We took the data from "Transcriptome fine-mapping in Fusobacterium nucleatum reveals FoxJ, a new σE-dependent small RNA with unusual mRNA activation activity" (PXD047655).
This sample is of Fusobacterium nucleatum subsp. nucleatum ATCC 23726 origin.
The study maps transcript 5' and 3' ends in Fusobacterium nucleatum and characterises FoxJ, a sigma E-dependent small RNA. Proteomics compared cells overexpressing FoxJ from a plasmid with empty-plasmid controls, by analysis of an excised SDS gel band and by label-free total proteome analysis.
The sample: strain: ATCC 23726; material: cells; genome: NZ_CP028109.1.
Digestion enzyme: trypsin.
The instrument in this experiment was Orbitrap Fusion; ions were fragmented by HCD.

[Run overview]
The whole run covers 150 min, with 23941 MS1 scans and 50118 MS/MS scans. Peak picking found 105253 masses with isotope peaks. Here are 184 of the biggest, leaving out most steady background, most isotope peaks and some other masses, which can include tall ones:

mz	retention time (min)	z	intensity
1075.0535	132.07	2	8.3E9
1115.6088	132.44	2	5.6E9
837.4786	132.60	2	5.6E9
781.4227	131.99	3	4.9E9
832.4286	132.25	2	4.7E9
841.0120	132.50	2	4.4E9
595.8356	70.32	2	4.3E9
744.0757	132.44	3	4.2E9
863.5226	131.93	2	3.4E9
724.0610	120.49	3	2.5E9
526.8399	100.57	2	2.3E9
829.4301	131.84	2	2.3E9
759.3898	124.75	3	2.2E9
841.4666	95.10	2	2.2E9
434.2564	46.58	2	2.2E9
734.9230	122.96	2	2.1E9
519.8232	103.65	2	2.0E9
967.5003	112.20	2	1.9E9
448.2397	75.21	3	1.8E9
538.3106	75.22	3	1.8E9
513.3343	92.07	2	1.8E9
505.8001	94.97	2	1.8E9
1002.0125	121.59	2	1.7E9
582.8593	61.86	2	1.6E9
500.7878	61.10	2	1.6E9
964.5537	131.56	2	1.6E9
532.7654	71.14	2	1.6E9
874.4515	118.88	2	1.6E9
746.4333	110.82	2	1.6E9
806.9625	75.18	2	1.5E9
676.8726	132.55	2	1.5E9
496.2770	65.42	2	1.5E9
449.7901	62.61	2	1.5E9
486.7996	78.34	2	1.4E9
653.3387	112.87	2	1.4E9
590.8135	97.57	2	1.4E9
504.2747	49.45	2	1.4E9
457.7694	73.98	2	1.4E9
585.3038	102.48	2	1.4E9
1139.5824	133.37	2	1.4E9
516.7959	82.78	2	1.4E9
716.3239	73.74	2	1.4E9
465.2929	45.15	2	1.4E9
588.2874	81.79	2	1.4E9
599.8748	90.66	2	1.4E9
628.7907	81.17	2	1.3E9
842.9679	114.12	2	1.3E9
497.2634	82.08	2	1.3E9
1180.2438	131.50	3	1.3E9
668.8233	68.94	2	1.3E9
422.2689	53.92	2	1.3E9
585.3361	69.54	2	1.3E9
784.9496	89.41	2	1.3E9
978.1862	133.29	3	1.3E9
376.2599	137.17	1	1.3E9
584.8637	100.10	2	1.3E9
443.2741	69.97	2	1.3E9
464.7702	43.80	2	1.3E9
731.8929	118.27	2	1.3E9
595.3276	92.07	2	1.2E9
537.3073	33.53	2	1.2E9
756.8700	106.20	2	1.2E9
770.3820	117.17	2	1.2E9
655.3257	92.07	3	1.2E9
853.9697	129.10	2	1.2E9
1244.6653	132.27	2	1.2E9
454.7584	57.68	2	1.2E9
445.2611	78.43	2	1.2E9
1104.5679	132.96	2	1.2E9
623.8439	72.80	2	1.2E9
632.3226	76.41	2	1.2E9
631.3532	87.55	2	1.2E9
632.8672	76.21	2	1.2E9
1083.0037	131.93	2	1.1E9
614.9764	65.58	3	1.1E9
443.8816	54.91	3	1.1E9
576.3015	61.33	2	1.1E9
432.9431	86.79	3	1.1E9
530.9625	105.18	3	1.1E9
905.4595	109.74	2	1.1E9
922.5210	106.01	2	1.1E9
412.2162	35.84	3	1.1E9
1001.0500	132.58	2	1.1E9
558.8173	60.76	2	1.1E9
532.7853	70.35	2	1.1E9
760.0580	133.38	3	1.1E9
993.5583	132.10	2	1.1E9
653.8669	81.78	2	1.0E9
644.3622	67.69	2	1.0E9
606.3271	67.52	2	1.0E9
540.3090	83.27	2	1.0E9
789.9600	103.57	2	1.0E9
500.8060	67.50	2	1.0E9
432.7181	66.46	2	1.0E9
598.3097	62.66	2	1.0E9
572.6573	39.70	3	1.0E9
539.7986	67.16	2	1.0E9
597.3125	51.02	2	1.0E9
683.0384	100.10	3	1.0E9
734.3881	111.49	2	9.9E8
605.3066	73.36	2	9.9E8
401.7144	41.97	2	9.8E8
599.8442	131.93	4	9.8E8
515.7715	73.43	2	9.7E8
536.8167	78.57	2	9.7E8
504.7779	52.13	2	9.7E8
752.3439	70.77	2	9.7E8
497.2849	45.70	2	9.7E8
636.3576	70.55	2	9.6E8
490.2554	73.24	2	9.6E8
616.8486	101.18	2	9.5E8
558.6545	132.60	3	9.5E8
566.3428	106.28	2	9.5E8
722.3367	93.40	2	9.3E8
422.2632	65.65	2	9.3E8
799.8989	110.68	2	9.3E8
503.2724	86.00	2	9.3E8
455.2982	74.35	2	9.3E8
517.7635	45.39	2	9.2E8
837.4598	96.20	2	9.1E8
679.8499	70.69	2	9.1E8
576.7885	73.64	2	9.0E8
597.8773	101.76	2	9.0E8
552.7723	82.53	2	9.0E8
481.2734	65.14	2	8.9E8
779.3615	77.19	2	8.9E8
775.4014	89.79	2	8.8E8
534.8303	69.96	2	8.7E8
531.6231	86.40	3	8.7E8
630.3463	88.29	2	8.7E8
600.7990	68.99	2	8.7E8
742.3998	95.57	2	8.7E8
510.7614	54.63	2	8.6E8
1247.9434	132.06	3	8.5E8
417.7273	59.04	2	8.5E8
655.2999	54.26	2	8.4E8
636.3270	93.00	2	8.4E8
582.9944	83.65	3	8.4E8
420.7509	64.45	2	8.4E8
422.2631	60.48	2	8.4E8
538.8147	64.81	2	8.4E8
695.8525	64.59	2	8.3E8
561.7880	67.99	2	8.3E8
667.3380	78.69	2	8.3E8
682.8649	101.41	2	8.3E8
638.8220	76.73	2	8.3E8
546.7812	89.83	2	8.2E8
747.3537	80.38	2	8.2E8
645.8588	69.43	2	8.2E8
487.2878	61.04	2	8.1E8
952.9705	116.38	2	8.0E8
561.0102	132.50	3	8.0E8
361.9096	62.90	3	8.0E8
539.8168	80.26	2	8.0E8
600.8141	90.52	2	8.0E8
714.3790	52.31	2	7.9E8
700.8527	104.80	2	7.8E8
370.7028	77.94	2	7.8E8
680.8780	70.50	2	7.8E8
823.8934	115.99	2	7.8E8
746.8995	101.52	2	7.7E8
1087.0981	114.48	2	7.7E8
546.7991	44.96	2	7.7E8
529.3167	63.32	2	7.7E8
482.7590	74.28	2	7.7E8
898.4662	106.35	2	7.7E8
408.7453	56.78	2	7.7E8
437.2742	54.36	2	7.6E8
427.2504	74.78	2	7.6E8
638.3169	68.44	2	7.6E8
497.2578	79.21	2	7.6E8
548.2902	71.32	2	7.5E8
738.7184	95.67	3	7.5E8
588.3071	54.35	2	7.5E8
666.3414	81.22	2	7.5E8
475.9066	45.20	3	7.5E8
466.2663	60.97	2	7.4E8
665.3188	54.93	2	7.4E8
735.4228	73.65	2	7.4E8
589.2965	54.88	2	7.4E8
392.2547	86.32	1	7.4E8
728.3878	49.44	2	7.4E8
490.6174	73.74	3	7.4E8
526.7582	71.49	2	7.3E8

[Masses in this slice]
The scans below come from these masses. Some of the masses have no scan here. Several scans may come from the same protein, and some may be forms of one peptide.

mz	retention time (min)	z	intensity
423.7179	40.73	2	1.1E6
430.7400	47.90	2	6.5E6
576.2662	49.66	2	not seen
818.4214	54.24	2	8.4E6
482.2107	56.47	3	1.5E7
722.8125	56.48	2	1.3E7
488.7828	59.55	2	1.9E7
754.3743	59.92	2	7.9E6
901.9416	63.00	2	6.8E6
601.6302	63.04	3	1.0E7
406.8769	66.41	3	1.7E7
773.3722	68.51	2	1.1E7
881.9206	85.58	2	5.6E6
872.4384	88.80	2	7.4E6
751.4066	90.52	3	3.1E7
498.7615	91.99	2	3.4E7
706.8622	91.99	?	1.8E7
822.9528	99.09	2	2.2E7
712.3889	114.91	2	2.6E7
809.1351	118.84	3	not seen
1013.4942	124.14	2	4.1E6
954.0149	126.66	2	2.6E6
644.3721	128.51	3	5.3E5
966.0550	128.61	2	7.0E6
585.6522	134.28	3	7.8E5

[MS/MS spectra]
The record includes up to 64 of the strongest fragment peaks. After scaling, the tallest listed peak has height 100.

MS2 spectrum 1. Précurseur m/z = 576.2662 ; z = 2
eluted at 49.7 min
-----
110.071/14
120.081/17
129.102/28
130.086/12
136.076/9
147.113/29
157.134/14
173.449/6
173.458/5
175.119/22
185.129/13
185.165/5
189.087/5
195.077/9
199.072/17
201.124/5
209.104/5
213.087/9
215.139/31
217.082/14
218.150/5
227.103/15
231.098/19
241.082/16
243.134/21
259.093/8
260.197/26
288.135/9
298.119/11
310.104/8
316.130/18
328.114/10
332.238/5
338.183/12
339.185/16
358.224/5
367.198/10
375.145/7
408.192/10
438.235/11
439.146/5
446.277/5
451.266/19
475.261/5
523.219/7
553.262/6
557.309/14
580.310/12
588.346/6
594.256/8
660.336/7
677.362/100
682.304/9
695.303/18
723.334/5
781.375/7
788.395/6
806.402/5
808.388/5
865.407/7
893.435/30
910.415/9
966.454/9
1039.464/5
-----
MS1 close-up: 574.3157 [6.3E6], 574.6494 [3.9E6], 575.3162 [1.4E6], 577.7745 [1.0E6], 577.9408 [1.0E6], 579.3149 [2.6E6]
Potential peptides:
* EESEPEIYR	secure, 99%
From: Phosphoenolpyruvate carboxykinase (ATP) (pckA, Q8REI2)
Peak assignments:
- y1, 175.119
- y2, 338.183
- y3, 451.266
- y4, 580.310
- y5, 677.362
- y5²⁺, 339.185
- y6, 806.402
- y7, 893.435
- b2, 259.093
- y5-NH3, 660.336
- y6-H2O, 788.395
- b2-H2O, 241.082
- b3-H2O, 328.114
- a2, 231.098
- imm(Y), 136.076

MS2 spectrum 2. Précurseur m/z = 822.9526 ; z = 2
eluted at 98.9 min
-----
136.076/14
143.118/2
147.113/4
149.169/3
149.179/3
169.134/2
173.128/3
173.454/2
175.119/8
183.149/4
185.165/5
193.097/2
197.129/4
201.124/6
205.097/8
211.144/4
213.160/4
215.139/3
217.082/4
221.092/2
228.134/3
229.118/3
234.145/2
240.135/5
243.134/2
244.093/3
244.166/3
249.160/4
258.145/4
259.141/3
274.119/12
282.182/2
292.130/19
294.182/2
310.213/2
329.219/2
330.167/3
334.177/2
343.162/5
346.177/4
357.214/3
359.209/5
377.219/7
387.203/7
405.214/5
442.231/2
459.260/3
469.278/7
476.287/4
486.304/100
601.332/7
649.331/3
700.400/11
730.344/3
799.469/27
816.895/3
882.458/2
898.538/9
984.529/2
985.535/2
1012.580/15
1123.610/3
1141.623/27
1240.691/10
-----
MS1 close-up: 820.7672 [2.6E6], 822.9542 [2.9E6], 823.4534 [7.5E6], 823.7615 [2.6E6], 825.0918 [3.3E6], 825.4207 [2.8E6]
Potential peptides:
* FGSLVENVVVDPITR	secure, 99%
From: Phosphoenolpyruvate carboxykinase (ATP) (pckA, Q8REI2)
Peak assignments:
- y1, 175.119
- y4, 486.304
- y5, 601.332
- y6, 700.400
- y7, 799.469
- y8, 898.538
- y9, 1012.580
- y10, 1141.623
- y11, 1240.691
- b2, 205.097
- b3, 292.130
- b4, 405.214
- y2-NH3, 259.141
- y4-NH3, 469.278
- y10-H2O, 1123.610
- b3-H2O, 274.119
- b4-H2O, 387.203
- b7-NH3, 730.344
- a4, 377.219
- internal-SL-CO, 173.128
- internal-PI-CO, 183.149
- internal-LV-CO, 185.165
- internal-IT-H2O, 197.129
- internal-SL, 201.124
- internal-PI, 211.144
- internal-LV, 213.160
- internal-IT, 215.139
- internal-VE, 229.118
- internal-GSL-H2O, 240.135
- internal-EN, 244.093
- internal-GSL, 258.145
- internal-VEN, 343.162
- internal-GSLV, 357.214
- internal-VENV, 442.231

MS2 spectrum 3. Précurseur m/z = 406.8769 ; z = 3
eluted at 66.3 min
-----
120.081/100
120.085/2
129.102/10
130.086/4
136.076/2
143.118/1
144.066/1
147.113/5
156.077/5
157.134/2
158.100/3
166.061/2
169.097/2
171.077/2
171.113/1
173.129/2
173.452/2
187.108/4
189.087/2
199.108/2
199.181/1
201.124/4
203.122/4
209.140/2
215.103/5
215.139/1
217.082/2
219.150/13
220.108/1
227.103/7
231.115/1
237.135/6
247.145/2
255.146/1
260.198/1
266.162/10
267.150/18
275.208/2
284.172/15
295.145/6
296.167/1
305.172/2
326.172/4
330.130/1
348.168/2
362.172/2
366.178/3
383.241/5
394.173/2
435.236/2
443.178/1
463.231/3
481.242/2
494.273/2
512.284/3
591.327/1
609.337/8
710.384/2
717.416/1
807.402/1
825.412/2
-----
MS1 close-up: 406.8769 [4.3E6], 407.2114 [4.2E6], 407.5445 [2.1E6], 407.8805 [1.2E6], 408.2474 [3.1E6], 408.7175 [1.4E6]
Potential peptides:
* FFVDTPEVHK	secure, 99%
From: Phosphoenolpyruvate carboxykinase (ATP) (pckA, Q8REI2)
Peak assignments:
- y1, 147.113
- y2, 284.172
- y3, 383.241
- y4, 512.284
- y5, 609.337
- y5²⁺, 305.172
- y6, 710.384
- y7, 825.412
- b2, 295.145
- y1-H2O, 129.102
- y1-NH3, 130.086
- y2-H2O, 266.162
- y4-H2O, 494.273
- y5-H2O, 591.327
- y5-H2O²⁺, 296.167
- y7-H2O, 807.402
- a2, 267.150
- internal-TP-CO, 171.113
- internal-VD-CO, 187.108
- internal-DT-CO, 189.087
- internal-TP, 199.108
- internal-VH-CO, 209.140
- internal-VD, 215.103
- internal-DT, 217.082
- internal-FV-CO, 219.150
- internal-PE, 227.103
- internal-VH, 237.135
- internal-FV, 247.145
- internal-PEV, 326.172
- internal-EVH-H2O, 348.168
- internal-FVD, 362.172
- internal-EVH, 366.178
- internal-DTPE, 443.178
- internal-PEVH, 463.231
- imm(F), 120.081

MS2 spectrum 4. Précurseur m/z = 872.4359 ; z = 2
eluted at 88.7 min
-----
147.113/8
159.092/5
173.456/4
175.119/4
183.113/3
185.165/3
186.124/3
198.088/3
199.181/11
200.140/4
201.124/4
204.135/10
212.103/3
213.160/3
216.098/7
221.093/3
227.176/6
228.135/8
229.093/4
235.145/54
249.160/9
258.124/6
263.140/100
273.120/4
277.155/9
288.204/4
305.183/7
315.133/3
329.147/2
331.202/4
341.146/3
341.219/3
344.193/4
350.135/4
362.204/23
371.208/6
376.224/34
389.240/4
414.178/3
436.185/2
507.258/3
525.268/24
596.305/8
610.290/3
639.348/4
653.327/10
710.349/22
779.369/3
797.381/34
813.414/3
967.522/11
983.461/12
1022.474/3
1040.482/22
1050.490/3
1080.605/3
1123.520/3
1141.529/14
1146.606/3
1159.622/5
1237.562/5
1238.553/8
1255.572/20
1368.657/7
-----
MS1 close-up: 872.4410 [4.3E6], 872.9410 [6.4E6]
Potential peptides:
* VYLINTGWSGGAYGTGK	secure, 99%
From: Phosphoenolpyruvate carboxykinase (ATP) (pckA, Q8REI2)
Peak assignments:
- y1, 147.113
- y2, 204.135
- y3, 305.183
- y4, 362.204
- y5, 525.268
- y6, 596.305
- y7, 653.327
- y8, 710.349
- y9, 797.381
- y10, 983.461
- y11, 1040.482
- y12, 1141.529
- y13, 1255.572
- y14, 1368.657
- b2, 263.140
- b3, 376.224
- y2-H2O, 186.124
- y4-H2O, 344.193
- y5-H2O, 507.258
- y9-H2O, 779.369
- y11-H2O, 1022.474
- y12-H2O, 1123.520
- y13-H2O, 1237.562
- y13-NH3, 1238.553
- a2, 235.145
- internal-NT-H2O, 198.088
- internal-LI-CO, 199.181
- internal-IN-CO, 200.140
- internal-NT, 216.098
- internal-YG, 221.093
- internal-LI, 227.176
- internal-IN, 228.135
- internal-YL-CO, 249.160
- internal-NTG, 273.120
- internal-YL, 277.155
- internal-LIN, 341.219
- imm(W), 159.092

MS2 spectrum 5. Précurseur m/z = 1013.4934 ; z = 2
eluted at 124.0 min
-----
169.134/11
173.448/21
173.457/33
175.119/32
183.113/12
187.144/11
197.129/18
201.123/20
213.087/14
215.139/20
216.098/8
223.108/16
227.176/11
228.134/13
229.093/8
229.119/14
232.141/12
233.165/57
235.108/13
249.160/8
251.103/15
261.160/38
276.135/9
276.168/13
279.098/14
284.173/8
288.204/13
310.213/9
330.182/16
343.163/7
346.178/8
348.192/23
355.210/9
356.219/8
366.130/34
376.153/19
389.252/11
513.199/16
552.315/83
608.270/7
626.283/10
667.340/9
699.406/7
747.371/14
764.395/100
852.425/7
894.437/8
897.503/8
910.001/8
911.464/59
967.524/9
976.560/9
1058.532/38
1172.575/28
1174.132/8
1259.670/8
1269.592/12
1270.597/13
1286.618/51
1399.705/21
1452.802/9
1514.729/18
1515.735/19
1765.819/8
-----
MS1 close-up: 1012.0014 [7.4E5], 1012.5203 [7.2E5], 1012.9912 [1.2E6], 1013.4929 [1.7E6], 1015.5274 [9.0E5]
Potential peptides: unidentified
A peptide near this m/z would explain some peaks: LFSYDINNFFPDYITR, 2+, precursor 1012.99. Ions: y1 175.119, b2 261.160, y2 276.168, b3 348.192, y3 389.252, y4 552.315, b5 626.283, y5 667.340, y6 764.395, y7 911.464, y8 1058.532, y9 1172.575, y10 1286.618, y11 1399.705, y12 1514.729

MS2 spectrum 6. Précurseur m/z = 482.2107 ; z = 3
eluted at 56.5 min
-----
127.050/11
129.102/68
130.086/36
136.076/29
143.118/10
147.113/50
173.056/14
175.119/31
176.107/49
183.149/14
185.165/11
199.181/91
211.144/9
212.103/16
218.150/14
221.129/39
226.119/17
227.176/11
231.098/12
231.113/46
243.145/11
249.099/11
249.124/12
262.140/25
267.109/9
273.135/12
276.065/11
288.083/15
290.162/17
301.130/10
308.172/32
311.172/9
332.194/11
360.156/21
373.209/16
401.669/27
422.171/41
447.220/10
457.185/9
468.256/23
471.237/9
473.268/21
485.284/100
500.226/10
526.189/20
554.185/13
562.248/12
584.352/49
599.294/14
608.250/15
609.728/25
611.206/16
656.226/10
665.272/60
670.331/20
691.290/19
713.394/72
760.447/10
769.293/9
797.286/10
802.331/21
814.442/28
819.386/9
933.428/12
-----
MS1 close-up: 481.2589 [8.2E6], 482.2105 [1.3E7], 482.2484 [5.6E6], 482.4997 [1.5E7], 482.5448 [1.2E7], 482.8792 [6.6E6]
Potential peptides:
* LIGDDEHGWC(cam)DK	secure, 99%
From: Phosphoenolpyruvate carboxykinase (ATP) (pckA, Q8REI2)
Peak assignments:
- y1, 147.113
- y2, 262.140
- y3, 422.171
- y4, 608.250
- y5, 665.272
- y6, 802.331
- y6²⁺, 401.669
- y10²⁺, 609.728
- b2, 227.176
- y1-H2O, 129.102
- y1-NH3, 130.086
- y7-H2O²⁺, 457.185
- a2, 199.181
- internal-GDD, 288.083
Probably mixed in: LGLHYQAPLNKEDDNAK, 4+, precursor 482.25. Ions: y2 218.150, y3 332.194, y4 447.220, y5 562.248, y6 691.290, y7 819.386, y8 933.428

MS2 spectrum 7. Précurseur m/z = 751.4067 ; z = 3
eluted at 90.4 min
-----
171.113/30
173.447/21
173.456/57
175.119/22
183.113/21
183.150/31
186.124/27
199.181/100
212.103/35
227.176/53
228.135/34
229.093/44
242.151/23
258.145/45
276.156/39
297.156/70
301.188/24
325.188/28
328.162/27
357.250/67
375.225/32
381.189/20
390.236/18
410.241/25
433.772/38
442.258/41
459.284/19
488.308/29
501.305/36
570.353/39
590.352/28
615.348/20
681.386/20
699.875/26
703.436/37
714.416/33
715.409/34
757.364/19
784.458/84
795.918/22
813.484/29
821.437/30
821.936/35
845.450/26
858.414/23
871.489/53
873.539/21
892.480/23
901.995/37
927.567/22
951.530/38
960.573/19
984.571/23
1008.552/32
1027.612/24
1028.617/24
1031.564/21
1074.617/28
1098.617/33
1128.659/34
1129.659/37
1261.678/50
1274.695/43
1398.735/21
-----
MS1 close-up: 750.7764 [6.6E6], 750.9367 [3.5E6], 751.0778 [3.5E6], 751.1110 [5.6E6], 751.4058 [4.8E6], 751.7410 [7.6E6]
Potential peptides:
* LGINNVTAAHYNLSPAQLVEK	secure, 99%
From: Phosphoenolpyruvate carboxykinase (ATP) (pckA, Q8REI2)
Peak assignments:
- y2, 276.156
- y3, 375.225
- y4, 488.308
- y7, 784.458
- y8, 871.489
- y9, 984.571
- y10, 1098.617
- y11, 1261.678
- y12, 1398.735
- y12²⁺, 699.875
- y15²⁺, 821.437
- b2, 171.113
- y2-H2O, 258.145
- internal-PAQ, 297.156
- internal-NNV, 328.162
- internal-TAAH, 381.189
- internal-PAQL, 410.241
- y15²⁺ isotope, 821.936
Probably mixed in: RVWKPNLQVTTLVVNGSPIK, 3+, precursor 750.44. Ions: y3 357.250, b3 442.258, y5 501.305, b4 570.353, y6 615.348, y7 714.416, y8 813.484, y10 1027.612, y11 1128.659

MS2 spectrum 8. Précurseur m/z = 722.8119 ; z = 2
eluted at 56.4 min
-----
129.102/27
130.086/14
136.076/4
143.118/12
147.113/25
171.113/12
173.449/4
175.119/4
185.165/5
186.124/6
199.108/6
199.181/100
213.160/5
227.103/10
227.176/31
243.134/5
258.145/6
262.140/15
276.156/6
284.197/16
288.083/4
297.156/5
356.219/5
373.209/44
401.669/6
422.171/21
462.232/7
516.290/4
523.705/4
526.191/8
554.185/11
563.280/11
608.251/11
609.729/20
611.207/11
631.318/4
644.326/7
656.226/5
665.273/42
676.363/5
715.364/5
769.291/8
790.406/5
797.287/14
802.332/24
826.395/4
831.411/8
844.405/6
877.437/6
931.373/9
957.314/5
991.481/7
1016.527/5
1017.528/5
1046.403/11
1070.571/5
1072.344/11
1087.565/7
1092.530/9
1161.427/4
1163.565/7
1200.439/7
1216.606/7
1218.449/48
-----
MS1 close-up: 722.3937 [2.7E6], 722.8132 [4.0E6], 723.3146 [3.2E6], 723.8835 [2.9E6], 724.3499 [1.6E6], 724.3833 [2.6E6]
Same neutral mass as scan 6, at another charge and at about the same time. Shared peaks include scan 6's y1, y2, y3, y4, y5, y6, y6²⁺ and y10²⁺.
Potential peptides:
* LIGDDEHGWC(cam)DK	secure, 99%
From: Phosphoenolpyruvate carboxykinase (ATP) (pckA, Q8REI2)
Peak assignments:
- y1, 147.113
- y2, 262.140
- y3, 422.171
- y4, 608.251
- y5, 665.273
- y6, 802.332
- y6²⁺, 401.669
- y7, 931.373
- y8, 1046.403
- y8²⁺, 523.705
- y9, 1161.427
- y10, 1218.449
- y10²⁺, 609.729
- b2, 227.176
- b3, 284.197
- y1-H2O, 129.102
- y1-NH3, 130.086
- y10-H2O, 1200.439
- a2, 199.181
- internal-IG-CO, 143.118
- internal-IG, 171.113
- internal-GDD, 288.083
Probably mixed in: LLEAGKTELDPEK, 2+, precursor 721.89. Ions: y2 276.156, b3 356.219, y3 373.209, y7 831.411, y9 1016.527, b10 1070.571, y10 1087.565, y11 1216.606

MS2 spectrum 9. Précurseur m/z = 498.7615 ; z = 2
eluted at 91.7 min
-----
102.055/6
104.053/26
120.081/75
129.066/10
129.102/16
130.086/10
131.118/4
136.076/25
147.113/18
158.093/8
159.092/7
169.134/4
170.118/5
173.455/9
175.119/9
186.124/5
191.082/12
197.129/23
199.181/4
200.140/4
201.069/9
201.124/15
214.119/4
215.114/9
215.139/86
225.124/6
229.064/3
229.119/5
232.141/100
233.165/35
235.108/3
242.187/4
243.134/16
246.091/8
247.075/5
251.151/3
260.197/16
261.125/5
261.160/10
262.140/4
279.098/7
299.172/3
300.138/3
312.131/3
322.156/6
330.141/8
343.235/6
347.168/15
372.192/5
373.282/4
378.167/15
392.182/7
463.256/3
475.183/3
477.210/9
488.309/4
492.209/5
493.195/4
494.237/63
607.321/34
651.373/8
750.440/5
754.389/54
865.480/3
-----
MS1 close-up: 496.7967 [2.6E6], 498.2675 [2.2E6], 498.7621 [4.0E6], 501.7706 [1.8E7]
Potential peptides:
* EIFIFDGR	secure, 99%
From: Phosphoenolpyruvate carboxykinase (ATP) (pckA, Q8REI2)
Peak assignments:
- y1, 175.119
- y2, 232.141
- y3, 347.168
- y4, 494.237
- y5, 607.321
- y6, 754.389
- b2, 243.134
- y1-NH3, 158.093
- y2-NH3, 215.114
- y3-NH3, 330.141
- y4-NH3, 477.210
- b2-H2O, 225.124
- b3-H2O, 372.192
- a1, 102.055
- a2, 215.139
- internal-IF-CO, 233.165
- internal-IF, 261.160
- imm(F), 120.081

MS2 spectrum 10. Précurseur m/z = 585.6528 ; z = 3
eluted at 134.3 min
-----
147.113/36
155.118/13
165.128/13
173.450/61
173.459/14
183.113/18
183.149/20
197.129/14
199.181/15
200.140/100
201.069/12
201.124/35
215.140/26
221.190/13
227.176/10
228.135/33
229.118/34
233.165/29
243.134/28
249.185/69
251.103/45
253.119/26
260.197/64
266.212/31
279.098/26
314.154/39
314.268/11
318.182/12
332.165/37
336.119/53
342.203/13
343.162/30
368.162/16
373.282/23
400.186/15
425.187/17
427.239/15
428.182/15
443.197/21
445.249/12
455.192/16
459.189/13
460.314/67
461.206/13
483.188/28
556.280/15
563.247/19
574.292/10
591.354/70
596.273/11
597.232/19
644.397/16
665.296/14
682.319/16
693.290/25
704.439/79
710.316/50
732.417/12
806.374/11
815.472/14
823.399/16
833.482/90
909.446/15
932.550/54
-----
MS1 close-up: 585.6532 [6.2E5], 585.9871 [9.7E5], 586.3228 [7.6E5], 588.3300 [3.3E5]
Potential peptides:
* NIDYGFIVEIMSLLK	secure, 99%
From: Transport energizing protein, ExbD/TolR family (HMPREF0397_1029, D5RCU4)
Peak assignments:
- y1, 147.113
- y2, 260.197
- y3, 373.282
- y4, 460.314
- y5, 591.354
- y6, 704.439
- y7, 833.482
- y8, 932.550
- b2, 228.135
- b3, 343.162
- b5, 563.247
- b6, 710.316
- b7, 823.399
- y7-H2O, 815.472
- b6-NH3, 693.290
- b7-NH3, 806.374
- a2, 200.140
- a6, 682.319
- internal-SL-H2O, 183.113
- internal-LL-CO, 199.181
- internal-SL, 201.124
- internal-EI-CO, 215.140
- internal-LL, 227.176
- internal-ID, 229.118
- internal-EI, 243.134
- internal-DY-CO, 251.103
- internal-DY, 279.098
- internal-IMS-H2O, 314.154
- internal-GFI, 318.182
- internal-IMS, 332.165
- internal-DYG, 336.119
- internal-IVE, 342.203
- internal-YGF, 368.162
- internal-IMSL, 445.249
- internal-EIMS, 461.206
- internal-DYGF, 483.188

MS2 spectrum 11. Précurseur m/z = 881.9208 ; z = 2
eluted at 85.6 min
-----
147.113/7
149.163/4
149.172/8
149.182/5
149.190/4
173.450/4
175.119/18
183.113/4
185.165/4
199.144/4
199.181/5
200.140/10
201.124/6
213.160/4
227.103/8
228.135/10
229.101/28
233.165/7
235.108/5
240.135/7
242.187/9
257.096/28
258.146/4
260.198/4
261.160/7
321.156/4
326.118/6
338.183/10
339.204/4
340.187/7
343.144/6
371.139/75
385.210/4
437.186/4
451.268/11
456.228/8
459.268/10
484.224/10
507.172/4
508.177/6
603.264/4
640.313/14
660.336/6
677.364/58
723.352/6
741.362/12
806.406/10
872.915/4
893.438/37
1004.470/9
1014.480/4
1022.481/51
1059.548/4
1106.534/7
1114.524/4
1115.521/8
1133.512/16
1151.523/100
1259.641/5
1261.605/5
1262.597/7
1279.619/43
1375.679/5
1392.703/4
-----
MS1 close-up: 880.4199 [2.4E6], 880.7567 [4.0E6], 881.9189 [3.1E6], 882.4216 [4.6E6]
Relative to scan 1, the neutral mass is about 611.31 Da heavier. Shared peaks include that scan's y1, y2, y3, y5, y6 and y7.
Potential peptides:
* C(pyrocam)INLKEESEPEIYR	favoured, 75%
* anything else	outside chance, 25%
From: Phosphoenolpyruvate carboxykinase (ATP) (pckA, Q8REI2), if the peptide is right
Peak assignments:
- y1, 175.119
- y2, 338.183
- y3, 451.268
- y5, 677.364
- y6, 806.406
- y7, 893.438
- y8, 1022.481
- y9, 1151.523
- y10, 1279.619
- y10²⁺, 640.313
- y11, 1392.703
- b2, 257.096
- b3, 371.139
- b4, 484.224
- b6, 741.362
- y2-NH3, 321.156
- y5-NH3, 660.336
- y8-H2O, 1004.470
- y9-H2O, 1133.512
- y10-H2O, 1261.605
- y10-NH3, 1262.597
- y11-NH3, 1375.679
- b6-H2O, 723.352
- a2, 229.101
- a3, 343.144
- a4, 456.228
- prec-H2O²⁺, 872.915
- internal-IN-CO, 200.140
- internal-EP, 227.103
- internal-IN, 228.135
- internal-KE-H2O, 240.135
- internal-LK, 242.187
- internal-KE, 258.146
- internal-PEI, 340.187

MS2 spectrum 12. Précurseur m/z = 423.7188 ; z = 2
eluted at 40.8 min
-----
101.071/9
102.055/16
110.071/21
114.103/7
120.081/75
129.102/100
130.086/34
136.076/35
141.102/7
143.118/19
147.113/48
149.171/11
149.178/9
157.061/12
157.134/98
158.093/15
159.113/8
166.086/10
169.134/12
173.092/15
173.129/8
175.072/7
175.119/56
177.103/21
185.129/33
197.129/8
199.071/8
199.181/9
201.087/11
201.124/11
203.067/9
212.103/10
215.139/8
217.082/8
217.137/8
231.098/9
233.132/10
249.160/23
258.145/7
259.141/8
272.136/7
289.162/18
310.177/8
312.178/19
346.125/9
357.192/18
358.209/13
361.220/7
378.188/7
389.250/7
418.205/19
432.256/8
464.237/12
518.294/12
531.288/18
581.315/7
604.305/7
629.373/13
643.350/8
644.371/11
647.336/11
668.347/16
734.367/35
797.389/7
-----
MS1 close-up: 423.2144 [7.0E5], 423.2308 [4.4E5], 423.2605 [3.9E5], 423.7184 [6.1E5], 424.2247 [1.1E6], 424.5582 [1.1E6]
Potential peptides:
* SDLIENR	probable, 90%
From: a variant or close relative of Chromosome partition protein Smc (smc, Q8REH4)
Peak assignments:
- y1, 175.119
- y2, 289.162
- y3, 418.205
- y4, 531.288
- y5, 644.371
- b2, 203.067
- y1-NH3, 158.093
- y2-NH3, 272.136
- a2, 175.072
- imm(E), 102.055
Probably mixed in: ISEEITR, 2+, precursor 424.23. Ions: b2 201.124, y3 389.250, y4 518.294, y5 647.336, y6 734.367

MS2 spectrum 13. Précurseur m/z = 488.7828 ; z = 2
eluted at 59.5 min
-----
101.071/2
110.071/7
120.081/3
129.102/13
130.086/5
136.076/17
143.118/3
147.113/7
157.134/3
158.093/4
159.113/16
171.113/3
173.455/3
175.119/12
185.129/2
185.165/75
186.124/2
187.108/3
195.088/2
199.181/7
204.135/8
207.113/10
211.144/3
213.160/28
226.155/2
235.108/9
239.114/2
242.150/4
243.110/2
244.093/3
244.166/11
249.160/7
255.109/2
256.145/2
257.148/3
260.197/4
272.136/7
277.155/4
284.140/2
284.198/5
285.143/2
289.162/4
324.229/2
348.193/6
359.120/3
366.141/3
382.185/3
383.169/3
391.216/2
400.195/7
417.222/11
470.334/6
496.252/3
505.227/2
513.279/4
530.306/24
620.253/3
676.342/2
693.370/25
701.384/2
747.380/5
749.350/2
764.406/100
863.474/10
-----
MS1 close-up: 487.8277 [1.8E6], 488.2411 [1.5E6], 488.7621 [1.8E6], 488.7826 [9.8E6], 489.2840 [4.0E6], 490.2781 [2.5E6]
Potential peptides:
* LVAYLQNR	secure, 99%
From: Phosphoenolpyruvate carboxykinase (ATP) (pckA, Q8REI2)
Peak assignments:
- y1, 175.119
- y2, 289.162
- y3, 417.222
- y4, 530.306
- y5, 693.370
- y6, 764.406
- y7, 863.474
- b2, 213.160
- b3, 284.198
- y1-NH3, 158.093
- y2-NH3, 272.136
- y3-NH3, 400.195
- y4-NH3, 513.279
- y5-NH3, 676.342
- y6-NH3, 747.380
- a2, 185.165
- internal-VA-CO, 143.118
- internal-VA, 171.113
- internal-AY-CO, 207.113
- internal-AY, 235.108
- internal-LQ, 242.150
- internal-QN, 243.110
- internal-YL-CO, 249.160
- internal-YL, 277.155
- internal-AYL, 348.193
- imm(Q), 101.071
- imm(Y), 136.076

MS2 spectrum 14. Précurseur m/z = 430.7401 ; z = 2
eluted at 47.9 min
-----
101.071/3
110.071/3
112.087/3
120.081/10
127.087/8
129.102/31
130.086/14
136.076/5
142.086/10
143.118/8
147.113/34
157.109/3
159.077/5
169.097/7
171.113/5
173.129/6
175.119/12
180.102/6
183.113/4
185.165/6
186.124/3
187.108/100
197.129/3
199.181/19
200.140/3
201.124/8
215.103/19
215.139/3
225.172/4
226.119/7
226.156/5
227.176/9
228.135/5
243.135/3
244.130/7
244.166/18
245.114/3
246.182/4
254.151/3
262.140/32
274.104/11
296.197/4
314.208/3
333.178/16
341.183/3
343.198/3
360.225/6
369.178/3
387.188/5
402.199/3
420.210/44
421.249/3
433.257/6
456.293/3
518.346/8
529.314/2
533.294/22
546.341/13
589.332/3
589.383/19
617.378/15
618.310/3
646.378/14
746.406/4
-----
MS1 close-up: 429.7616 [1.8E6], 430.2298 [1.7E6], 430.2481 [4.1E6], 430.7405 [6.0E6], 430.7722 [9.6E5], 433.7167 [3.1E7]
Potential peptides:
* DVIISADK	secure, 99%
From: Transport energizing protein, ExbD/TolR family (HMPREF0397_1029, D5RCU4)
Peak assignments:
- y1, 147.113
- y2, 262.140
- y3, 333.178
- y4, 420.210
- y5, 533.294
- y6, 646.378
- b2, 215.103
- y1-H2O, 129.102
- y1-NH3, 130.086
- y2-H2O, 244.130
- y2-NH3, 245.114
- y4-H2O, 402.199
- a2, 187.108
- internal-SA, 159.077
- internal-IS-CO, 173.129
- internal-IS-H2O, 183.113
- internal-II-CO, 199.181
- internal-IS, 201.124
- internal-II, 227.176
- internal-SAD, 274.104
- internal-IIS-H2O, 296.197
- internal-IIS, 314.208
- internal-ISAD, 387.188

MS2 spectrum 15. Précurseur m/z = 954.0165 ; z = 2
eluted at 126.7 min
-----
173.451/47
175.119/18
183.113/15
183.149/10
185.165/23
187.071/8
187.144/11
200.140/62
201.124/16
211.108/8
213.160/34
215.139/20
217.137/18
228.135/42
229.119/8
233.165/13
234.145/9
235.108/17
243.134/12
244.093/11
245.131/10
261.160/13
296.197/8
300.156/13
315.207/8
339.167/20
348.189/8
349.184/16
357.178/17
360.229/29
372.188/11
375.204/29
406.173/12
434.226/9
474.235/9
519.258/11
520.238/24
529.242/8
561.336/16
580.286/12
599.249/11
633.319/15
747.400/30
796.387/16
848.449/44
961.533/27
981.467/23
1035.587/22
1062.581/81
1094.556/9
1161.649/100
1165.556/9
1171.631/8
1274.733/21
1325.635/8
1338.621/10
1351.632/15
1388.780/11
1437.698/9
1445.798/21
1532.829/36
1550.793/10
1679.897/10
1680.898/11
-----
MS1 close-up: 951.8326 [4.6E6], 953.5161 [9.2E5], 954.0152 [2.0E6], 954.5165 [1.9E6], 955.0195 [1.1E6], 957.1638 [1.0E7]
Potential peptides:
* NLFSGNIVTLTGELVSSR	secure, 99%
From: Chromosome partition protein Smc (smc, Q8REH4)
Peak assignments:
- y1, 175.119
- y3, 349.184
- y5, 561.336
- y7, 747.400
- y8, 848.449
- y9, 961.533
- y10, 1062.581
- y11, 1161.649
- y12, 1274.733
- y13, 1388.780
- y14, 1445.798
- y15, 1532.829
- y16, 1679.897
- b2, 228.135
- b3, 375.204
- b5, 519.258
- b2-NH3, 211.108
- a2, 200.140
- internal-VT-H2O, 183.113
- internal-IV-CO, 185.165
- internal-GE, 187.071
- internal-TL-CO, 187.144
- internal-VT, 201.124
- internal-IV, 213.160
- internal-TL, 215.139
- internal-LF-CO, 233.165
- internal-FS, 235.108
- internal-EL, 243.134
- internal-LF, 261.160
- internal-GEL, 300.156
- internal-SGNI, 372.188
- internal-FSGN, 406.173
- y16 isotope, 1680.898

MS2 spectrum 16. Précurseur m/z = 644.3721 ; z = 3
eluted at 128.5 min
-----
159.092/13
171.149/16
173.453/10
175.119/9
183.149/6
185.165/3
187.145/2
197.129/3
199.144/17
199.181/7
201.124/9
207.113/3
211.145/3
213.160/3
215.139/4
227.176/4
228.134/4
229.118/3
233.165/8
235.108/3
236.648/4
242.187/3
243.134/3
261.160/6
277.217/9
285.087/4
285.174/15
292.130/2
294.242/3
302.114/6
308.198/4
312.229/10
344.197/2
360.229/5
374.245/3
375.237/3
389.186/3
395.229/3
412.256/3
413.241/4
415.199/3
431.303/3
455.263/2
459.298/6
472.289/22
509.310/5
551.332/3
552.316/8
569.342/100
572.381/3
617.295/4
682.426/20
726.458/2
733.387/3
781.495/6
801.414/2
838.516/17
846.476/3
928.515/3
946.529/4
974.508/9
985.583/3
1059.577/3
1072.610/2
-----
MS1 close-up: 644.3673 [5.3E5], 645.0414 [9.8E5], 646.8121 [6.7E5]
Potential peptides:
* VVIFLTADSFGVLPPISR	secure, 99%
From: Phosphoenolpyruvate carboxykinase (ATP) (pckA, Q8REI2)
Peak assignments:
- y1, 175.119
- y3, 375.237
- y4, 472.289
- y4²⁺, 236.648
- y5, 569.342
- y5²⁺, 285.174
- y6, 682.426
- y7, 781.495
- y8, 838.516
- y9, 985.583
- y10, 1072.610
- b2, 199.144
- b3, 312.229
- b4, 459.298
- b5, 572.381
- b9, 946.529
- y4-NH3, 455.263
- y4-NH3²⁺, 228.134
- y5-H2O, 551.332
- y5-NH3, 552.316
- b7-H2O, 726.458
- b9-H2O, 928.515
- a2, 171.149
- a4, 431.303
- internal-LP-CO, 183.149
- internal-VI-CO, 185.165
- internal-LT-CO, 187.145
- internal-LT-H2O, 197.129
- internal-IS, 201.124
- internal-SF-CO, 207.113
- internal-LP, 211.145
- internal-VI, 213.160
- internal-LT, 215.139
- internal-IF-CO, 233.165
- internal-SF, 235.108
- internal-IF, 261.160
- internal-SFG, 292.130
- internal-LPP, 308.198
- internal-VIF, 360.229
- internal-IFL, 374.245
- internal-PPIS, 395.229

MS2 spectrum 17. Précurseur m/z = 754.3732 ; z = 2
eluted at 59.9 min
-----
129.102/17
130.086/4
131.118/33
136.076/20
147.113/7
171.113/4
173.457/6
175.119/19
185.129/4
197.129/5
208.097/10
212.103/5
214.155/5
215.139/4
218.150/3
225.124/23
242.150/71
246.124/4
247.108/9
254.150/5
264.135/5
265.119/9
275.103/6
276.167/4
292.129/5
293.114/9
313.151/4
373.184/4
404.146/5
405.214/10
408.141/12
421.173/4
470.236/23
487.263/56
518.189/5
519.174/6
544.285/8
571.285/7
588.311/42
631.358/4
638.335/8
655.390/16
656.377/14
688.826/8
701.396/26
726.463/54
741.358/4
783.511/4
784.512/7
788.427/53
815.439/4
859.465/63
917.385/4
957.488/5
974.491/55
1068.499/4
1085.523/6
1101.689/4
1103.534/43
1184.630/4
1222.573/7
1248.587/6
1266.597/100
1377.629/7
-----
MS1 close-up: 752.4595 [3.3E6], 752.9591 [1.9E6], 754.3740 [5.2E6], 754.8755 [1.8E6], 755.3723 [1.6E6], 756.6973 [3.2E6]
Potential peptides:
* IQYEDASITPNTR	secure, 99%
From: Phosphoenolpyruvate carboxykinase (ATP) (pckA, Q8REI2)
Peak assignments:
- y1, 175.119
- y2, 276.167
- y4, 487.263
- y5, 588.311
- y6, 701.396
- y7, 788.427
- y8, 859.465
- y9, 974.491
- y10, 1103.534
- y11, 1266.597
- b2, 242.150
- b3, 405.214
- y3-NH3, 373.184
- y4-NH3, 470.236
- y5-NH3, 571.285
- y10-H2O, 1085.523
- y11-H2O, 1248.587
- y12-NH3, 1377.629
- y12-H2O²⁺, 688.826
- b2-NH3, 225.124
- a2, 214.155
- internal-IT-H2O, 197.129
- internal-PN, 212.103
- internal-IT, 215.139
- internal-QY-CO, 264.135
- internal-YE-CO, 265.119
- internal-YE-H2O, 275.103
- internal-QY, 292.129
- internal-YE, 293.114
- internal-TPN, 313.151
- internal-YED, 408.141
- internal-QYE, 421.173
- imm(Y), 136.076

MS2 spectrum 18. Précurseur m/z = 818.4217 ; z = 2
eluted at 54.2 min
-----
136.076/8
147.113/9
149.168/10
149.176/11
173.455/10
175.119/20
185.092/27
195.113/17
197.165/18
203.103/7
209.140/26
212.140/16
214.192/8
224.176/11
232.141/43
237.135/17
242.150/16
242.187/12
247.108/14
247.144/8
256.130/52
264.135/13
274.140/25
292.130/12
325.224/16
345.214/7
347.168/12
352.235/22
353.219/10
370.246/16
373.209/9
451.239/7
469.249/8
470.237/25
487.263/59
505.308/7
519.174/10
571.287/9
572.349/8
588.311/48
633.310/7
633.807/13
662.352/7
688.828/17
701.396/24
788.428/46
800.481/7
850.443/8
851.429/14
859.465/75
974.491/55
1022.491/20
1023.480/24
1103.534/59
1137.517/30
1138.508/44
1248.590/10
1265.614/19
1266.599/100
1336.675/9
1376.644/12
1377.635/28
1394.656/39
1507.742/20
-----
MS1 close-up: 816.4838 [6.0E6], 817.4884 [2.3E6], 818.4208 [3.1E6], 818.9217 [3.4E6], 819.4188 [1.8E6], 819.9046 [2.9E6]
Relative to scan 17, this peptide measures about 128.10 Da heavier. Recurring here: scan 17's y4, y5, y6, y7, y8, y9, y10 and y11. Moved by the same mass: scan 17's b2 to 370.246 (b3 here).
Potential peptides:
* KIQYEDASITPNTR	secure, 99%
From: Phosphoenolpyruvate carboxykinase (ATP) (pckA, Q8REI2)
Peak assignments:
- y1, 175.119
- y4, 487.263
- y5, 588.311
- y6, 701.396
- y7, 788.428
- y8, 859.465
- y9, 974.491
- y10, 1103.534
- y11, 1266.599
- y11²⁺, 633.807
- y12, 1394.656
- y13, 1507.742
- b2, 242.187
- b3, 370.246
- b5, 662.352
- y4-H2O, 469.249
- y4-NH3, 470.237
- y5-NH3, 571.287
- y11-H2O, 1248.590
- y12-H2O, 1376.644
- y12-NH3, 1377.635
- y12-H2O²⁺, 688.828
- b2-H2O, 224.176
- b3-H2O, 352.235
- b3-NH3, 353.219
- a2, 214.192
- internal-IQ, 242.150
- internal-QY-CO, 264.135
- internal-QY, 292.130
- imm(Y), 136.076
Probably mixed in: TTAVKDGDEYVLNGR, 2+, precursor 819.41. Ions: b2 203.103, y2 232.141, b3 274.140, b4 373.209, y7 850.443, y9 1022.491, y10 1137.517, y11 1265.614

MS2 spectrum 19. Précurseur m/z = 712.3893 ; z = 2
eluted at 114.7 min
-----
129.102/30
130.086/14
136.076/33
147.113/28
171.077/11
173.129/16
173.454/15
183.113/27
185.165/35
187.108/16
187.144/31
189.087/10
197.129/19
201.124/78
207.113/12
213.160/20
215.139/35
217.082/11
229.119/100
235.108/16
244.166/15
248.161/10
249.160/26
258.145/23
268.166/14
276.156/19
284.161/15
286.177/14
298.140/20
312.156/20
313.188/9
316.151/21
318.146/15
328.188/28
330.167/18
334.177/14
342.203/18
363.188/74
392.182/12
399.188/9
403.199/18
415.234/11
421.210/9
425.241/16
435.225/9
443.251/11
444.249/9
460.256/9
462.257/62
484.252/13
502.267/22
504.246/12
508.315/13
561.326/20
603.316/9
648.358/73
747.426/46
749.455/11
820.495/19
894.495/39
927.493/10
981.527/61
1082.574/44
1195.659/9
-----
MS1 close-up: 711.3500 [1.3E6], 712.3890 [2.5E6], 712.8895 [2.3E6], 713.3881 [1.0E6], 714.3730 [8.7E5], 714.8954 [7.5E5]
Potential peptides:
* LDLTSFVSVVSEK	secure, 99%
From: Transport energizing protein, ExbD/TolR family (HMPREF0397_1029, D5RCU4)
Peak assignments:
- y1, 147.113
- y2, 276.156
- y3, 363.188
- y4, 462.257
- y5, 561.326
- y6, 648.358
- y7, 747.426
- y8, 894.495
- y9, 981.527
- y10, 1082.574
- y11, 1195.659
- b2, 229.119
- b3, 342.203
- b4, 443.251
- y1-H2O, 129.102
- y1-NH3, 130.086
- y2-H2O, 258.145
- y4-H2O, 444.249
- b4-H2O, 425.241
- a2, 201.124
- internal-TS-H2O, 171.077
- internal-VS, 187.108
- internal-LT-CO, 187.144
- internal-TS, 189.087
- internal-LT-H2O, 197.129
- internal-SF-CO, 207.113
- internal-LT, 215.139
- internal-SE, 217.082
- internal-SF, 235.108
- internal-VSV-H2O, 268.166
- internal-VSV, 286.177
- internal-VSE-H2O, 298.140
- internal-DLT-H2O, 312.156
- internal-VSE, 316.151
- internal-DLT, 330.167
- internal-SFV, 334.177
- internal-SFVS, 421.210
- internal-TSFV, 435.225

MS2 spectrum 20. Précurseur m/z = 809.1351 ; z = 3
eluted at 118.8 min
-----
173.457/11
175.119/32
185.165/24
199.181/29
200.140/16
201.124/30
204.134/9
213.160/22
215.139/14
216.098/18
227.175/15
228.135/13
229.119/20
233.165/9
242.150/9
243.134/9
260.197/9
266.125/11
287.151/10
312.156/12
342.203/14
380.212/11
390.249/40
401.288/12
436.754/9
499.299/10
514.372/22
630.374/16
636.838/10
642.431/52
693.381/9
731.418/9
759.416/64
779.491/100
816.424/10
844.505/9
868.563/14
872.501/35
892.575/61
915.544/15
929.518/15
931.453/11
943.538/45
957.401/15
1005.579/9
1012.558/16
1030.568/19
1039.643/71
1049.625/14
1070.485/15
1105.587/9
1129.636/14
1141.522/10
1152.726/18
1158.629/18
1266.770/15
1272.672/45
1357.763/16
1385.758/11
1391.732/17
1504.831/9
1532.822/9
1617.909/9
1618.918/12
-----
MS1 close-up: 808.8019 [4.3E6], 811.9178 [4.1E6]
Potential peptides:
* FRVINELASQNLFIHQLLIR with an M+1 precursor	secure, 99%
From: Phosphoenolpyruvate carboxykinase (ATP) (pckA, Q8REI2)
Peak assignments:
- y1, 175.119
- y3, 401.288
- y4, 514.372
- y5, 642.431
- y6, 779.491
- y6²⁺, 390.249
- y7, 892.575
- y8, 1039.643
- y9, 1152.726
- y10, 1266.770
- b5, 630.374
- b6, 759.416
- b6²⁺, 380.212
- b7, 872.501
- b7²⁺, 436.754
- b8, 943.538
- b9, 1030.568
- b10, 1158.629
- b11, 1272.672
- b11²⁺, 636.838
- b12, 1385.758
- b12²⁺, 693.381
- b13, 1532.822
- b17²⁺, 1012.558
- b2-NH3, 287.151
- b4-NH3, 499.299
- a6, 731.418
- a7, 844.505
- a8, 915.544
- a12, 1357.763
- a13, 1504.831
- internal-VI-CO, 185.165
- internal-LL-CO, 199.181
- internal-IN-CO, 200.140
- internal-VI, 213.160
- internal-EL-CO, 215.139
- internal-SQ, 216.098
- internal-LL, 227.175
- internal-IN, 228.135
- internal-QL, 242.150
- internal-EL, 243.134
- internal-HQ, 266.125

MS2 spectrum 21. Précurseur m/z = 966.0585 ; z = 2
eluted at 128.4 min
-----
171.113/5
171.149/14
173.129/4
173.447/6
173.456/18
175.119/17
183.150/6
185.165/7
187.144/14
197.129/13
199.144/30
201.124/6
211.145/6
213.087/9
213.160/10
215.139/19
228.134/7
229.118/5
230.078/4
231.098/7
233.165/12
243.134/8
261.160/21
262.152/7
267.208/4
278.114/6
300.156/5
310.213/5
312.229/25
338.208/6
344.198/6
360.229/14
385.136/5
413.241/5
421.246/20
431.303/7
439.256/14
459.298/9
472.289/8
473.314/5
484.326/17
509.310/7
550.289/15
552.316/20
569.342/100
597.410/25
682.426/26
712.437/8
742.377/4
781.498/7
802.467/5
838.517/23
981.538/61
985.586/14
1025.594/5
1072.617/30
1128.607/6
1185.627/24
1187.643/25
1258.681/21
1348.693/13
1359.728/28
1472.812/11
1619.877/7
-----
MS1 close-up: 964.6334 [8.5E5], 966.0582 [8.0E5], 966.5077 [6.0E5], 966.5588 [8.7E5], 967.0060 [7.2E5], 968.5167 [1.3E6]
Same neutral mass as scan 16, in a different charge state and at about the same time. Recurring here: that scan's y1, y4, y5, y6, y7, y8, y9 and y10.
Potential peptides:
* VVIFLTADSFGVLPPISR	secure, 99%
From: Phosphoenolpyruvate carboxykinase (ATP) (pckA, Q8REI2)
Peak assignments:
- y1, 175.119
- y2, 262.152
- y4, 472.289
- y5, 569.342
- y6, 682.426
- y7, 781.498
- y8, 838.517
- y9, 985.586
- y10, 1072.617
- y11, 1187.643
- y12, 1258.681
- y13, 1359.728
- y14, 1472.812
- y15, 1619.877
- b2, 199.144
- b3, 312.229
- b4, 459.298
- y5-NH3, 552.316
- a2, 171.149
- a4, 431.303
- internal-IS-CO, 173.129
- internal-LP-CO, 183.150
- internal-VI-CO, 185.165
- internal-LT-CO, 187.144
- internal-LT-H2O, 197.129
- internal-IS, 201.124
- internal-LP, 211.145
- internal-VI, 213.160
- internal-LT, 215.139
- internal-IF-CO, 233.165
- internal-IF, 261.160
- internal-VLP, 310.213
- internal-VIF, 360.229
- internal-VIFL, 473.314

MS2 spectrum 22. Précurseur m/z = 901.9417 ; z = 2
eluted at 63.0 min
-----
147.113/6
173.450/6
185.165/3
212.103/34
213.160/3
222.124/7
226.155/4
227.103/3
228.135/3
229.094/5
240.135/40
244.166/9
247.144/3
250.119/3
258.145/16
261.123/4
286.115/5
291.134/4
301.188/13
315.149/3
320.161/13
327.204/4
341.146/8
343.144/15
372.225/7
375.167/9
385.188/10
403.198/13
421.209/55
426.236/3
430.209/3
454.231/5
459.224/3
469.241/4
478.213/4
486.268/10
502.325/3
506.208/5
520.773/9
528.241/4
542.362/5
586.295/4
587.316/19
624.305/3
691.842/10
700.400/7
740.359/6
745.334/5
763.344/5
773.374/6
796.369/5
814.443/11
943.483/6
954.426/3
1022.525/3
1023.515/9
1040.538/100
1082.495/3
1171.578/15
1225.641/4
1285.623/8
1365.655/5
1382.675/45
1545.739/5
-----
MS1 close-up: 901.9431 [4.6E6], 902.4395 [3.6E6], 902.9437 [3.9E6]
Potential peptides:
* EKYPNMPENITNAGPK	secure, 99%
From: Phosphoenolpyruvate carboxykinase (ATP) (pckA, Q8REI2)
Peak assignments:
- y1, 147.113
- y2, 244.166
- y3, 301.188
- y4, 372.225
- y5, 486.268
- y6, 587.316
- y7, 700.400
- y8, 814.443
- y9, 943.483
- y10, 1040.538
- y10²⁺, 520.773
- y11, 1171.578
- y11²⁺, 586.295
- y12, 1285.623
- y13, 1382.675
- y13²⁺, 691.842
- y14, 1545.739
- y14²⁺, 773.374
- b2, 258.145
- b3, 421.209
- b6, 763.344
- y2-H2O, 226.155
- y5-NH3, 469.241
- y10-H2O, 1022.525
- y10-NH3, 1023.515
- y13-NH3, 1365.655
- b2-H2O, 240.135
- b3-H2O, 403.198
- b6-H2O, 745.334
- internal-PN, 212.103
- internal-PE, 227.103
- internal-NI, 228.135
- internal-YP, 261.123
- internal-PEN, 341.146
- internal-PNM, 343.144
- internal-YPN, 375.167
- internal-PENI, 454.231
- internal-YPNM, 506.208

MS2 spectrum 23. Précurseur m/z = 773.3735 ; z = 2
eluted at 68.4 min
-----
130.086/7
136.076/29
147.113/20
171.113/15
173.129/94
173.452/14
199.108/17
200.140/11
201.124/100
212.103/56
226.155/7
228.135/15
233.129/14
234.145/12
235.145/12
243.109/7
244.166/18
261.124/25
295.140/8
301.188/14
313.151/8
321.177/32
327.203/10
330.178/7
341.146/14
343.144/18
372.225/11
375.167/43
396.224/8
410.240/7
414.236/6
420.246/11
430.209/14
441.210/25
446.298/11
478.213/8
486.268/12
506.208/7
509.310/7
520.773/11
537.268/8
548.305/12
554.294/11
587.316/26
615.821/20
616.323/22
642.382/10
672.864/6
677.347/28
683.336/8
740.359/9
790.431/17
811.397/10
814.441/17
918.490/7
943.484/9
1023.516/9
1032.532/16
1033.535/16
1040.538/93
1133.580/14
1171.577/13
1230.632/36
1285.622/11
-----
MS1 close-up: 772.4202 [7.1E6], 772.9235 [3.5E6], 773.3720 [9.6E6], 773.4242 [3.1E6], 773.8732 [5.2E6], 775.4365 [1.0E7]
Relative to scan 22, the neutral mass is about 257.14 Da lighter. Recurring here: scan 22's y5, y6, y8, y9, y10, y10²⁺, y11 and y12. Shifted by that mass: scan 22's b6 to 506.208 (b4 here).
Potential peptides:
* YPNMPENITNAGPK	secure, 99%
From: Phosphoenolpyruvate carboxykinase (ATP) (pckA, Q8REI2)
Peak assignments:
- y1, 147.113
- y2, 244.166
- y3, 301.188
- y4, 372.225
- y5, 486.268
- y6, 587.316
- y8, 814.441
- y9, 943.484
- y10, 1040.538
- y10²⁺, 520.773
- y11, 1171.577
- y12, 1285.622
- b2, 261.124
- b3, 375.167
- b4, 506.208
- y1-NH3, 130.086
- y2-H2O, 226.155
- y10-NH3, 1023.516
- a2, 233.129
- a4, 478.213
- internal-NAG, 243.109
- internal-PEN, 341.146
- internal-PNM, 343.144
- imm(Y), 136.076
Probably mixed in: TVLPTNQIEQVSSK, 2+, precursor 772.42. Ions: b2 201.124, y2 234.145, y3 321.177, y4 420.246, y5 548.305, y6 677.347, y7 790.431, y8 918.490, y9 1032.532, y10 1133.580, y11 1230.632

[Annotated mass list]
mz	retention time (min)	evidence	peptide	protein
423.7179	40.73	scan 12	SDLIENR	a variant or close relative of smc
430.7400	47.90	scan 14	DVIISADK	Transport energizing protein, ExbD/TolR family (D5RCU4)
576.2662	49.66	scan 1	EESEPEIYR	pckA
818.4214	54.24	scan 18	KIQYEDASITPNTR	pckA
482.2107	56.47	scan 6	LIGDDEHGWC(cam)DK	pckA
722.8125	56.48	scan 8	LIGDDEHGWC(cam)DK	pckA
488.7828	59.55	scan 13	LVAYLQNR	pckA
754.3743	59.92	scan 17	IQYEDASITPNTR	pckA
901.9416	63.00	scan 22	EKYPNMPENITNAGPK	pckA
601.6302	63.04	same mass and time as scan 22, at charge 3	EKYPNMPENITNAGPK	pckA
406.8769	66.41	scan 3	FFVDTPEVHK	pckA
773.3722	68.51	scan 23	YPNMPENITNAGPK	pckA
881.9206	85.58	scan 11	C(pyrocam)INLKEESEPEIYR (uncertain)	pckA, if the peptide is right
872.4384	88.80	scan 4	VYLINTGWSGGAYGTGK	pckA
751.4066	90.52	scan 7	LGINNVTAAHYNLSPAQLVEK	pckA
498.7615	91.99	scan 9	EIFIFDGR	pckA
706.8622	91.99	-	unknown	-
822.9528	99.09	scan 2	FGSLVENVVVDPITR	pckA
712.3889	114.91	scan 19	LDLTSFVSVVSEK	Transport energizing protein, ExbD/TolR family (D5RCU4)
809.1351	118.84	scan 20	FRVINELASQNLFIHQLLIR with an M+1 precursor	pckA
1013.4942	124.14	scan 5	unknown	-
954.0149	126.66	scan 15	NLFSGNIVTLTGELVSSR	smc
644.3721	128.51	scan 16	VVIFLTADSFGVLPPISR	pckA
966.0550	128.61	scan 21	VVIFLTADSFGVLPPISR	pckA
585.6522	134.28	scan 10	NIDYGFIVEIMSLLK	Transport energizing protein, ExbD/TolR family (D5RCU4)

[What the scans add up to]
- Scans 1, 2, 3, 4, 6, 7, 8, 9, 13, 16, 17, 18, 20, 21, 22 and 23: 14 peptides of Phosphoenolpyruvate carboxykinase (ATP) (pckA, Q8REI2). These scans cover residues 7-27, 58-67, 89-104, 115-134, 245-256, 274-282, 286-314, 336-353, 416-432 and 507-522 of its 525 residues. Scan 11 may belong here too.
- Scans 10, 14 and 19: 3 peptides of Transport energizing protein, ExbD/TolR family (HMPREF0397_1029, D5RCU4). These scans cover residues 89-101 and 109-131 of its 147 residues.
- Scans 12 and 15: 2 peptides of Chromosome partition protein Smc (smc, Q8REH4) or of its close relatives.